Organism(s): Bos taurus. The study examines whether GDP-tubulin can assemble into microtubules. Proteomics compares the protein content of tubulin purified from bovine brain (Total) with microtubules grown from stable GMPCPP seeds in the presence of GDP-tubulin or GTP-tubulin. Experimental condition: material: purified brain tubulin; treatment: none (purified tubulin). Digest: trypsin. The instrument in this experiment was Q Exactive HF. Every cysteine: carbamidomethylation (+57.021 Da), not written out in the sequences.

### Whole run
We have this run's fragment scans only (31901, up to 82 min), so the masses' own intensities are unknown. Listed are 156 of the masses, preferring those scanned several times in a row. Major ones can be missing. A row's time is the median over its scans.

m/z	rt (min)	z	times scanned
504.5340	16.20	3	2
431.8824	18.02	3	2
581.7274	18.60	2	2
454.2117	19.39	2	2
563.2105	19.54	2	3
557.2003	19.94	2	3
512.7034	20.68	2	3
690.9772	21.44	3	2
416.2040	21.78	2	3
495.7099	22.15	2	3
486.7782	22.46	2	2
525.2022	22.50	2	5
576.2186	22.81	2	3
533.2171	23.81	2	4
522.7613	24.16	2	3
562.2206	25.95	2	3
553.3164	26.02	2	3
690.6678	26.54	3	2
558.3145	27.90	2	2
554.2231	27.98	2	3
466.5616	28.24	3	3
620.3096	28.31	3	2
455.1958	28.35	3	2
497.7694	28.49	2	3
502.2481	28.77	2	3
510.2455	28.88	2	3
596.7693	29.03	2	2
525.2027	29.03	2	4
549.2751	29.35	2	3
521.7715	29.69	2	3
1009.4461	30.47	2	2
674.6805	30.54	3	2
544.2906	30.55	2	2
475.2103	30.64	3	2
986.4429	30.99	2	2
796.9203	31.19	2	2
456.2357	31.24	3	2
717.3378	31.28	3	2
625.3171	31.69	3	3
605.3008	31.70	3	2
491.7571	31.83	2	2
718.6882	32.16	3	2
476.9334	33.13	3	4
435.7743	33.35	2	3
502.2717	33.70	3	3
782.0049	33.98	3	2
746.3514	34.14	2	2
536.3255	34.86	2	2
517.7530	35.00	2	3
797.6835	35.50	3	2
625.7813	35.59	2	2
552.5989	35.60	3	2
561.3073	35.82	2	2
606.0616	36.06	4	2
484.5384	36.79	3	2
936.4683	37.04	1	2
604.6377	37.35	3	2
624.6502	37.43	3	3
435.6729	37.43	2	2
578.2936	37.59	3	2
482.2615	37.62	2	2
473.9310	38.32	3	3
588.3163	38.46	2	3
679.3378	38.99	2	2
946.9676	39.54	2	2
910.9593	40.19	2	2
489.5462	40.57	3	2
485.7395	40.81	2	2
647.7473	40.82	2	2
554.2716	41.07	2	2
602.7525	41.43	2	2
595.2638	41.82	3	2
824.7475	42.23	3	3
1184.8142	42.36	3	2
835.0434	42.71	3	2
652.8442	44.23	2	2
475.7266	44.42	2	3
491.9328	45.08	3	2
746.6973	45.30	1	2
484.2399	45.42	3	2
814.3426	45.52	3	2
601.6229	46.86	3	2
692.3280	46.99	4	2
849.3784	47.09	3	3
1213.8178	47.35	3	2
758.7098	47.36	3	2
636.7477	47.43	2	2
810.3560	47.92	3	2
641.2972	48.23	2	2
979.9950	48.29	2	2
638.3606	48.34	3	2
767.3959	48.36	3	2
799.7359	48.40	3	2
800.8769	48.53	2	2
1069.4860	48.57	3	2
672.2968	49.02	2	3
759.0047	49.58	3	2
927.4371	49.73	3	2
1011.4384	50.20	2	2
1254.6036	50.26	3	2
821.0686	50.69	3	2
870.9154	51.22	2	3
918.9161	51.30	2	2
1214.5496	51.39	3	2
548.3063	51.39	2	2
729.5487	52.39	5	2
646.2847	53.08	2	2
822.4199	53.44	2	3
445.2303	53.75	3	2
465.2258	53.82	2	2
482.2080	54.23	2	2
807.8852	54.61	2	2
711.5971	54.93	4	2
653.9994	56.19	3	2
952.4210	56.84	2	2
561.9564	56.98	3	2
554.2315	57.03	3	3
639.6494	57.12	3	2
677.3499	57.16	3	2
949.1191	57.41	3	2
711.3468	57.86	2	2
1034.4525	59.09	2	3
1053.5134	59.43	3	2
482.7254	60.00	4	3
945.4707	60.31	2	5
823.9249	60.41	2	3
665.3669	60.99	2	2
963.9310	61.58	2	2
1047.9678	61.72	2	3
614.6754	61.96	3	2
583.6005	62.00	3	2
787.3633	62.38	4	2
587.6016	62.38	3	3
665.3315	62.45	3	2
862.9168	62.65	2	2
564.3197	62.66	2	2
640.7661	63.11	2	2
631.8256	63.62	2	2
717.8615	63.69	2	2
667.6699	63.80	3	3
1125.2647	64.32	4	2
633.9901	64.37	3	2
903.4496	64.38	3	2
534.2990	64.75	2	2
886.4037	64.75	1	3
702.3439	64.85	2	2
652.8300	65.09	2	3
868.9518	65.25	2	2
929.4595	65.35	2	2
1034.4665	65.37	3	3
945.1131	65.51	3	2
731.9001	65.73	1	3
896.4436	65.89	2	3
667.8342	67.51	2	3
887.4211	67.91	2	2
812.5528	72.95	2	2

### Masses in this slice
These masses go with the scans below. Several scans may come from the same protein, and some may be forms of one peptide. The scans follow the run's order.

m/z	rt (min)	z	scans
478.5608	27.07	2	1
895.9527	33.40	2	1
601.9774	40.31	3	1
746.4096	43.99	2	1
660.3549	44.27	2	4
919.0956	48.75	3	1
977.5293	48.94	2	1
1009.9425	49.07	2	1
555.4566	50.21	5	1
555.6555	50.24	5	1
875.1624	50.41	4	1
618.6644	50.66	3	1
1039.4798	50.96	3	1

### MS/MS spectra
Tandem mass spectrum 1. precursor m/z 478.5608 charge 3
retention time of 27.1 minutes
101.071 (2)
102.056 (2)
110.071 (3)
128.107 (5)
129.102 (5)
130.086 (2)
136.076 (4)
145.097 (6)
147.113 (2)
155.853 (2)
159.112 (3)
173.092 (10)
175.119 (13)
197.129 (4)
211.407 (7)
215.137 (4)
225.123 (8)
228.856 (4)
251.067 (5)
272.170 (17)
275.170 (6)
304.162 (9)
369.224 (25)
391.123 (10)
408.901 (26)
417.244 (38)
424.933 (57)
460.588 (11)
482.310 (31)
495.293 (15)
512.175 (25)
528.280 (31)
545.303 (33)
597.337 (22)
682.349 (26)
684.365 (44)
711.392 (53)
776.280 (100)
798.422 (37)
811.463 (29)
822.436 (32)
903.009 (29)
Assignments: 101.07 [Imm-Q] | 102.06 [Imm-E] | 110.07 [Imm-H] | 136.08 [Imm-Y] | 175.12 [y1] | 304.16 [y2] | 417.24 [y3] | 528.28 [y4-NH3] | 545.30 [y4] | 776.28 [b7]
Best hit: TYHGDSDLQLER
Certainty: good
Runners-up: none
Protein: Tubulin beta-4B chain (TUBB4B, Q3MHM5) (or a close relative)

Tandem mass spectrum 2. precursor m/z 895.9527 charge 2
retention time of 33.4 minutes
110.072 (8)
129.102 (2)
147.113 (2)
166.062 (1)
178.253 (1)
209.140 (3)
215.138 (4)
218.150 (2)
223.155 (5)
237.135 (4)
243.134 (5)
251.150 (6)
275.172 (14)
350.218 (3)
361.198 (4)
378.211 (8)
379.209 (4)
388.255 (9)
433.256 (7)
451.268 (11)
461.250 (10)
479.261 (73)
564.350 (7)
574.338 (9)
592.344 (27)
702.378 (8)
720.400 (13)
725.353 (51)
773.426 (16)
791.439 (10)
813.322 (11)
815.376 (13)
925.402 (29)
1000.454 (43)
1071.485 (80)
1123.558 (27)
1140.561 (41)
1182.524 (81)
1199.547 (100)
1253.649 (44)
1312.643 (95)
Assignments: no ion series assigned
Best hit: none found

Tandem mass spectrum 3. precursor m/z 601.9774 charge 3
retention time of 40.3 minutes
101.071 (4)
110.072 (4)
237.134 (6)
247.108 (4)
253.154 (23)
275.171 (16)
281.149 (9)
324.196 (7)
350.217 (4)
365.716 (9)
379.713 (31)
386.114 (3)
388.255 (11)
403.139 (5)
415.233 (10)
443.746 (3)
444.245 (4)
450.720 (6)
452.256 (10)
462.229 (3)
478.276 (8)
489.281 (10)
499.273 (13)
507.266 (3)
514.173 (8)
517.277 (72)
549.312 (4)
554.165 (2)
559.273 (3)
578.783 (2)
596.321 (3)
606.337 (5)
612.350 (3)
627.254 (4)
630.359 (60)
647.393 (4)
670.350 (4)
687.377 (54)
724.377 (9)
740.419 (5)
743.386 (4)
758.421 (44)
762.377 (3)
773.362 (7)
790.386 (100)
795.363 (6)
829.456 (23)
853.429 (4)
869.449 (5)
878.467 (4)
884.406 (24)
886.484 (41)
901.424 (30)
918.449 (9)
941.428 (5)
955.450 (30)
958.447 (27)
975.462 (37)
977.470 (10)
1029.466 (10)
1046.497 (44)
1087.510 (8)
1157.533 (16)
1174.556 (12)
Assignments: no ion series assigned
Best hit: unknown

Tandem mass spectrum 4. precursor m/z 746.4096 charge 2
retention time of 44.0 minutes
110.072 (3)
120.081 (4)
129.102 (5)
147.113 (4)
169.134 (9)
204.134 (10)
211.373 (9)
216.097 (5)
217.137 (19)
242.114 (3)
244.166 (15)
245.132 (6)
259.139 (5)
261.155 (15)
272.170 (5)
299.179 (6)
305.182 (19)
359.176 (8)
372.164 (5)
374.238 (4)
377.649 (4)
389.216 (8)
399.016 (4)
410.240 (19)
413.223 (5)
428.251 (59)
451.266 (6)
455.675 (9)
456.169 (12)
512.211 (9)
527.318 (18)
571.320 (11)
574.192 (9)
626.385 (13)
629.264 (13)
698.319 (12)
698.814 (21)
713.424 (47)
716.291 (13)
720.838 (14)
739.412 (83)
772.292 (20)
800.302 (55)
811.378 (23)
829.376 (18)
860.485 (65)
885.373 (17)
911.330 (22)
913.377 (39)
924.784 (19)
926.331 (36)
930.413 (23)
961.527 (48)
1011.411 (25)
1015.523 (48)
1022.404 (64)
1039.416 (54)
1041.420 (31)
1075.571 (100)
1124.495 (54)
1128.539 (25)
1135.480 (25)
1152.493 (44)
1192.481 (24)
Assignments: 120.08 [Imm-F] | 129.10 [y1-H2O] | 147.11 [y1] | 244.17 [y2] | 305.18 [y6-NH3^2] | 410.24 [y4-H2O] | 428.25 [y4] | 527.32 [y5] | 626.39 [y6] | 713.42 [y7] | 860.49 [y8] | 961.53 [y9] | 1075.57 [y10]
Best hit: RIM[Oxidation]NTFSVVPSPK
Certainty: good
Runners-up: none
Protein: Tubulin beta-4B chain (TUBB4B, Q3MHM5) (or a close relative)

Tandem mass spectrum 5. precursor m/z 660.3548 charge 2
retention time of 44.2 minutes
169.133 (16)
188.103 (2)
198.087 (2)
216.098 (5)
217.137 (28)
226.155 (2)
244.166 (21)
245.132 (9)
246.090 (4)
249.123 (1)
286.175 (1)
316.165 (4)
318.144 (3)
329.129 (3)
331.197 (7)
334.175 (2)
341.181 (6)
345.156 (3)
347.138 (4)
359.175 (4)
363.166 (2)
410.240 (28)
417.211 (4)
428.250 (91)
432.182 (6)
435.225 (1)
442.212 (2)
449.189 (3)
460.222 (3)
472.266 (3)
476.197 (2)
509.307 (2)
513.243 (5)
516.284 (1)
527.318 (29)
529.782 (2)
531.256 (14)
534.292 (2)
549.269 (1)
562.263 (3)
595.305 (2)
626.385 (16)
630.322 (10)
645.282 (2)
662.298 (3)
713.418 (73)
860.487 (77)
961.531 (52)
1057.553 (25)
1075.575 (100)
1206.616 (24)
Relative to scan 4, the neutral mass is about 172.11 Da lighter. Recurring here: that scan's y2, y4, y5, y6, y7, y8, y9 and y10.
Assignments: 188.10 [internal NT-CO] | 198.09 [internal NT-H2O] | 216.10 [internal NT] | 217.14 [a2] | 226.16 [y2-H2O] | 244.17 [y2] | 245.13 [b2] | 246.09 [internal MN] | 249.12 [internal TF] | 286.18 [internal SVV] | 316.17 [internal FSV-H2O] | 329.13 [internal MNT-H2O] | 331.20 [y3] | 334.18 [internal FSV] | 345.16 [internal NTF-H2O] | 347.14 [internal MNT] | 359.18 [b3] | 363.17 [internal NTF] | 410.24 [y4-H2O] | 428.25 [y4] | 435.23 [internal TFSV] | 442.21 [b4-H2O] | 460.22 [b4] | 472.27 [y9-H2O^2] | 509.31 [y5-H2O] | 527.32 [y5] | 529.78 [y10-NH3^2] | 626.39 [y6] | 713.42 [y7] | 860.49 [y8] | 961.53 [y9] | 1075.58 [y10] | 1206.62 [y11]
Best hit: IMNTFSVVPSPK
Certainty: firm
Runners-up: none
Protein: Tubulin beta-4B chain (TUBB4B, Q3MHM5) (or a close relative)

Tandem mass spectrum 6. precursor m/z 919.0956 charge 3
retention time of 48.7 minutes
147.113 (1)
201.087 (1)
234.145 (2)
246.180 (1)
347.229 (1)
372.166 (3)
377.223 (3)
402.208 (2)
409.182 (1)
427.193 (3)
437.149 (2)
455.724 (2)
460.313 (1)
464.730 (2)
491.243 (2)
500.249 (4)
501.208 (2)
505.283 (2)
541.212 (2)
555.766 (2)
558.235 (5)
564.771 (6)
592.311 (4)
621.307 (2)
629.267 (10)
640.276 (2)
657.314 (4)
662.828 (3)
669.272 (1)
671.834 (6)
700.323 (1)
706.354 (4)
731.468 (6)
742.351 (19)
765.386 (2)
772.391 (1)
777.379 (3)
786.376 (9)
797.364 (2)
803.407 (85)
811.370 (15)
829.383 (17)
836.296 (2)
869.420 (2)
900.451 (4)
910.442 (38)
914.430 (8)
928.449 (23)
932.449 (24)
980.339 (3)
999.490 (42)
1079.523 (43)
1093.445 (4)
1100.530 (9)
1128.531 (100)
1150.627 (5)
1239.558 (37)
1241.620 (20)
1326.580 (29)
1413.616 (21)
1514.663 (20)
Assignments: 147.11 [y1] | 201.09 [internal AE] | 246.18 [y2] | 372.17 [b3] | 377.22 [y3] | 402.21 [y7^2] | 427.19 [internal PNSQ] | 437.15 [internal CFE] | 455.72 [b8-H2O^2] | 464.73 [b8^2] | 491.24 [b9-H2O^2] | 500.25 [b9^2] | 501.21 [b4] | 505.28 [y4] | 555.77 [b10-H2O^2] | 558.24 [internal PNSQM] | 564.77 [b10^2] | 592.31 [y5] | 621.31 [b11^2] | 629.27 [b5] | 662.83 [b12-H2O^2] | 671.83 [b12^2] | 706.35 [y6] | 742.35 [b6] | 786.38 [y7-NH3] | 803.41 [y7] | 811.37 [b7-H2O] | 829.38 [b7] | 900.45 [a8] | 910.44 [b8-H2O] | 928.45 [b8] | 932.45 [y8] | 999.49 [b9] | 1079.52 [y9] | 1100.53 [a10] | 1128.53 [b10] | 1239.56 [y10] | 1241.62 [b11] | 1326.58 [y11] | 1413.62 [y12] | 1514.66 [y13]
Best hit: AYHEQLSVAEITSSCFEPNSQMVK
Certainty: firm
Runners-up: none
Protein: Tubulin alpha-8 chain (TUBA8, Q2HJB8)

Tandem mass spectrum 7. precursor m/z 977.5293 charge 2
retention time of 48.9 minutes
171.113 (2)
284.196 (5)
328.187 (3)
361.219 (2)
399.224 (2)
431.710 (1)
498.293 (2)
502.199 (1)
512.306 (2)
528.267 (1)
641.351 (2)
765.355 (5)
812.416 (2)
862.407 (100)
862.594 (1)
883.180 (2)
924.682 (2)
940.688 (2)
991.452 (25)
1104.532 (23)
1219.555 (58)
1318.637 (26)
Assignments: 171.11 [internal AV] | 284.20 [internal AVL] | 328.19 [internal LVD] | 361.22 [y3] | 502.20 [internal PGTMD] | 765.36 [y7] | 862.41 [y8] | 991.45 [y9] | 1104.53 [y10] | 1219.56 [y11] | 1318.64 [y12]
Best hit: VPRAVLVDLEPGTMDSVR
Certainty: good
Runners-up: none
Protein: Tubulin beta-4B chain (TUBB4B, Q3MHM5) (or a close relative)

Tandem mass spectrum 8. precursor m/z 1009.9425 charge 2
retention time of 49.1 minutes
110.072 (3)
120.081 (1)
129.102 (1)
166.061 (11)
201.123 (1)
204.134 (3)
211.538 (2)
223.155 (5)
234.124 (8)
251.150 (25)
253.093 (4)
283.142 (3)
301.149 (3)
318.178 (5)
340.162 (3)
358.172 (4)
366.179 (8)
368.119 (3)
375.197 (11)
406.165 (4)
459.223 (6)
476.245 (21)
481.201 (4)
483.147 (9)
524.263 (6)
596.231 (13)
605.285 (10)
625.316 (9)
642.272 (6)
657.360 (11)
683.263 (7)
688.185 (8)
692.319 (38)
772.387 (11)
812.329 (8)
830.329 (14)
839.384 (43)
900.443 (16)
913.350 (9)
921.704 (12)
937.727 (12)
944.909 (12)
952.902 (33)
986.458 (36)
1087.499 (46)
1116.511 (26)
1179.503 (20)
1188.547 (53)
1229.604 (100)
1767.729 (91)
Assignments: 110.07 [Imm-H] | 120.08 [Imm-F] | 129.10 [y1-H2O] | 204.13 [y2] | 223.16 [a2] | 251.15 [b2] | 253.09 [internal HD] | 301.15 [y3-NH3] | 318.18 [y3] | 358.17 [y4-NH3] | 366.18 [b3] | 368.12 [internal HDD] | 375.20 [y4] | 459.22 [y5-NH3] | 476.25 [y5] | 481.20 [b4] | 483.15 [internal HDDD] | 596.23 [b5] | 605.29 [y6] | 683.26 [b6] | 692.32 [y7] | 812.33 [b7-H2O] | 830.33 [b7] | 839.38 [y8] | 952.90 [y17^2] | 986.46 [y9] | 1087.50 [y10] | 1179.50 [b10] | 1188.55 [y11] | 1767.73 [y16]
Best hit: IHDDDSFTTFFSETGNGK with an M+1 precursor
Certainty: firm
Runners-up: none
Protein: Tubulin alpha-8 chain (TUBA8, Q2HJB8)

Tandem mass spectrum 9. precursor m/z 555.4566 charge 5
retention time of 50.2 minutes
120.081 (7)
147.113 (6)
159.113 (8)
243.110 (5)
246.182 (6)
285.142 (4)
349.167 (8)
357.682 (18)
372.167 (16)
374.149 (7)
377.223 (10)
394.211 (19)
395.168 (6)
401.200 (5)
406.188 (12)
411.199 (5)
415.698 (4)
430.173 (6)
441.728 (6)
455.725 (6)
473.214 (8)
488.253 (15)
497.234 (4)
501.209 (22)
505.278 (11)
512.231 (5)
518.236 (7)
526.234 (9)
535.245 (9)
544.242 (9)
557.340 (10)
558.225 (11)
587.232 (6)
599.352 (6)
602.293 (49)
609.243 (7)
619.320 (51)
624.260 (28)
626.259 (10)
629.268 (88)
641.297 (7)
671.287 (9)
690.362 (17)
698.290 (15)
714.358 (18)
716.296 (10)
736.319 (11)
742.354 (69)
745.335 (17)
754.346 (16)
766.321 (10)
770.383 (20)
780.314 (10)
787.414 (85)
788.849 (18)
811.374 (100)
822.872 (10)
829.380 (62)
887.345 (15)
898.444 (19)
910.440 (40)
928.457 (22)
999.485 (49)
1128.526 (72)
Assignments: 120.08 [Imm-F] | 147.11 [y1] | 246.18 [y2] | 372.17 [b3] | 395.17 [internal HEQ] | 406.19 [b7-H2O^2] | 430.17 [internal YHE] | 455.73 [b8-H2O^2] | 473.21 [a4] | 501.21 [b4] | 629.27 [b5] | 714.36 [a6] | 742.35 [b6] | 766.32 [y13^2] | 811.37 [b7-H2O] | 822.87 [y14^2] | 829.38 [b7] | 910.44 [b8-H2O] | 928.46 [b8] | 999.49 [b9] | 1128.53 [b10]
Best hit: AYHEQLSVAEITSSCFEPN[Deamidated]SQM[Oxidation]VK with an M+1 precursor
Certainty: fair
Runners-up: AYHEQLSVAEITSSCFEPNSQ[Deamidated]M[Oxidation]VK with an M+1 precursor (speculative)
Protein: Tubulin alpha-8 chain (TUBA8, Q2HJB8)

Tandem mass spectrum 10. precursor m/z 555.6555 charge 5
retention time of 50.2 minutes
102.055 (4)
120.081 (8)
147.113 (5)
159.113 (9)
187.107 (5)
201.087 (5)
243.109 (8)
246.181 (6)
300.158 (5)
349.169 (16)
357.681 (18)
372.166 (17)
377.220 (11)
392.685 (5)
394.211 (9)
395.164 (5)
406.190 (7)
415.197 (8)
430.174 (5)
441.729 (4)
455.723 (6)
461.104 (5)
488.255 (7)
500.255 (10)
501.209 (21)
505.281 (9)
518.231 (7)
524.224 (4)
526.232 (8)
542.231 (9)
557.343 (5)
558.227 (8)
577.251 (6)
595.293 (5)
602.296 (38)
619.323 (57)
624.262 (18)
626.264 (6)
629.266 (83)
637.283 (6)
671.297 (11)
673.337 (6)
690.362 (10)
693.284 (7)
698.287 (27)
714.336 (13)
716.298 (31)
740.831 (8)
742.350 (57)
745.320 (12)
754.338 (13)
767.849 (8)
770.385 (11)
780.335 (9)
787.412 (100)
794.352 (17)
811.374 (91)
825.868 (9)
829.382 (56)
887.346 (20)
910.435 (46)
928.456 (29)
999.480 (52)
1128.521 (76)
Assignments: 102.06 [Imm-E] | 120.08 [Imm-F] | 147.11 [y1] | 159.11 [internal SV-CO] | 187.11 [internal SV] | 201.09 [internal AE] | 246.18 [y2] | 300.16 [internal VAE] | 372.17 [b3] | 395.16 [internal HEQ] | 406.19 [b7-H2O^2] | 415.20 [b7^2] | 430.17 [internal YHE] | 455.72 [b8-H2O^2] | 500.26 [b9^2] | 501.21 [b4] | 558.23 [internal YHEQ] | 629.27 [b5] | 742.35 [b6] | 811.37 [b7-H2O] | 829.38 [b7] | 910.44 [b8-H2O] | 928.46 [b8] | 999.48 [b9] | 1128.52 [b10]
Best hit: AYHEQLSVAEITSSCFEPN[Deamidated]SQM[Oxidation]VK with an M+2 precursor
Certainty: tentative
Runners-up: AYHEQLSVAEITSSCFEPNSQ[Deamidated]M[Oxidation]VK with an M+2 precursor (speculative); AYHEQLSVAEITSSCFEP[Oxidation]NSQMVK with an M+3 precursor (speculative)
Protein: Tubulin alpha-8 chain (TUBA8, Q2HJB8)

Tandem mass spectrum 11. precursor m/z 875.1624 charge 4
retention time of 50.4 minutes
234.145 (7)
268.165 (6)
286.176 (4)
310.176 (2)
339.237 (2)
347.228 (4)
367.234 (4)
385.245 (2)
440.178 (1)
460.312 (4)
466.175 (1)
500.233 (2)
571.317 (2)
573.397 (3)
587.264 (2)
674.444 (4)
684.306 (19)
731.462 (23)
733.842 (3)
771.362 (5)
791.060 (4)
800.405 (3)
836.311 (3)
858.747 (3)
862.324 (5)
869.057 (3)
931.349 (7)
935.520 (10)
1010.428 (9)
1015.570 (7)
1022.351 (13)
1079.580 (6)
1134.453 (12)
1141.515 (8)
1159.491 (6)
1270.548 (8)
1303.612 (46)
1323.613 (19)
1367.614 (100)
Assignments: 234.15 [y2] | 347.23 [y3] | 385.25 [internal GTLL] | 460.31 [y4] | 500.23 [b4] | 573.40 [y5] | 587.26 [b5] | 674.44 [y6] | 731.46 [y7] | 862.32 [b7] | 935.52 [y9] | 1015.57 [y11-CH4SO] | 1022.35 [b8] | 1079.58 [y11]
Best hit: [Acetyl]-KEAESCDCLQGFQLTHSLGGGTGSGM[Oxidation]GTLLISK
Certainty: tentative
Runners-up: none
Protein: Tubulin beta-4B chain (TUBB4B, Q3MHM5) (or a close relative), if the peptide is right

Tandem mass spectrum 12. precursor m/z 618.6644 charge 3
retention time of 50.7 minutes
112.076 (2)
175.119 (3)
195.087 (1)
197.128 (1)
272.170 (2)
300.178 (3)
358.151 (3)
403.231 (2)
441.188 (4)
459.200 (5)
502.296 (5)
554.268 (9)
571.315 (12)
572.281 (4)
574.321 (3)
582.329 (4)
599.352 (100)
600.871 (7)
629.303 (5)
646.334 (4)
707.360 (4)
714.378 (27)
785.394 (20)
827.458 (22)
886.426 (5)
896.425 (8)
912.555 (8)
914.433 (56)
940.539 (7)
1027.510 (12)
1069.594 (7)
Assignments: 175.12 [y1] | 195.09 [b2] | 197.13 [internal PV] | 300.18 [y5^2] | 358.15 [b3] | 403.23 [y3] | 441.19 [b4-H2O] | 459.20 [b4] | 502.30 [y4] | 554.27 [b5-H2O] | 572.28 [b5] | 582.33 [y5-NH3] | 599.35 [y5] | 629.30 [b6] | 714.38 [y6] | 785.39 [b7] | 827.46 [y7] | 896.43 [b8-H2O] | 914.43 [b8] | 940.54 [y8] | 1027.51 [b9] | 1069.59 [y9]
Best hit: GHYTIGK[Formyl]EIIDPVLDR
Certainty: good
Runners-up: none
Protein: Tubulin alpha-4A chain (TUBA4A, P81948)

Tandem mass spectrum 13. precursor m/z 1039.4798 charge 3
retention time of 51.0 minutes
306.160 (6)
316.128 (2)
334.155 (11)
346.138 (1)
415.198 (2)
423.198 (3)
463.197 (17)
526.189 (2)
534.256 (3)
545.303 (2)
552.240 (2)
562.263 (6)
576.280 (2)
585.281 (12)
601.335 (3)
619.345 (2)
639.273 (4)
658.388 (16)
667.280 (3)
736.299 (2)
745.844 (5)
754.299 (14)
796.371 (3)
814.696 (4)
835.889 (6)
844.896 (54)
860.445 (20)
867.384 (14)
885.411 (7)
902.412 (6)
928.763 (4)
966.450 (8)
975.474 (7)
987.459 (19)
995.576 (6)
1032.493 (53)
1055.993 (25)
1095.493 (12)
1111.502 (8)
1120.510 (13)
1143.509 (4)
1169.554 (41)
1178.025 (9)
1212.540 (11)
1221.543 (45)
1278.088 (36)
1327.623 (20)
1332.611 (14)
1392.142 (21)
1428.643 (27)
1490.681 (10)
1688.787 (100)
Assignments: 306.16 [a2] | 316.13 [internal WE] | 334.16 [b2] | 415.20 [internal WEV] | 423.20 [internal HGID] | 463.20 [b3] | 545.30 [y4] | 562.26 [b4] | 576.28 [y10-H2O^2] | 585.28 [y10^2] | 658.39 [y5] | 745.84 [y13^2] | 796.37 [y14^2] | 835.89 [y15-H2O^2] | 844.90 [y15^2] | 860.45 [y7] | 885.41 [y24^3] | 902.41 [y16^2] | 975.47 [y8] | 987.46 [y18^2] | 1032.49 [y9] | 1055.99 [y19^2] | 1111.50 [y20-H2O^2] | 1120.51 [y20^2] | 1143.51 [b9] | 1169.55 [y10] | 1178.03 [y21^2] | 1212.54 [y22-H2O^2] | 1221.54 [y22^2] | 1278.09 [y23^2] | 1327.62 [y24^2] | 1332.61 [y11] | 1392.14 [y25^2] | 1428.64 [b12] | 1490.68 [y13] | 1688.79 [y15]
Best hit: FWEVISDEHGIDPTGTYHGDSDLQLER
Certainty: firm
Runners-up: none
Protein: Tubulin beta-4B chain (TUBB4B, Q3MHM5) (or a close relative)

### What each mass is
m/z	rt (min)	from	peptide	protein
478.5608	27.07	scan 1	TYHGDSDLQLER	TUBB4B (or a close relative)
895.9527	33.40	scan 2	not assigned	-
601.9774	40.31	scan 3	not assigned	-
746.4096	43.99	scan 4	RIM[Oxidation]NTFSVVPSPK	TUBB4B (or a close relative)
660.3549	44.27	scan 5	IMNTFSVVPSPK	TUBB4B (or a close relative)
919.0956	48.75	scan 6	AYHEQLSVAEITSSCFEPNSQMVK	TUBA8
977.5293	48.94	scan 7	VPRAVLVDLEPGTMDSVR	TUBB4B (or a close relative)
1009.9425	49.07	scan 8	IHDDDSFTTFFSETGNGK with an M+1 precursor	TUBA8
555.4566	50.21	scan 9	AYHEQLSVAEITSSCFEPN[Deamidated]SQM[Oxidation]VK with an M+1 precursor (uncertain)	TUBA8
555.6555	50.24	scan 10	AYHEQLSVAEITSSCFEPN[Deamidated]SQM[Oxidation]VK with an M+2 precursor (modification uncertain)	TUBA8
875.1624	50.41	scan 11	[Acetyl]-KEAESCDCLQGFQLTHSLGGGTGSGM[Oxidation]GTLLISK (only a guess)	TUBB4B (or a close relative), if the peptide is right
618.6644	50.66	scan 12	GHYTIGK[Formyl]EIIDPVLDR	TUBA4A
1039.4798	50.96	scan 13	FWEVISDEHGIDPTGTYHGDSDLQLER	TUBB4B (or a close relative)

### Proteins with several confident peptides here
- Scans 1, 4, 5, 7 and 13: 5 peptides of Tubulin beta-4B chain (TUBB4B, Q3MHM5). These scans cover residues 20-46, 60-77 and 162-174 of its 445 residues. Each could also come from a close relative. Scan 11 may belong here too.
- Scans 6, 8, 9 and 10: 2 peptides of Tubulin alpha-8 chain (TUBA8, Q2HJB8). These scans cover residues 43-60 and 281-304 of its 449 residues.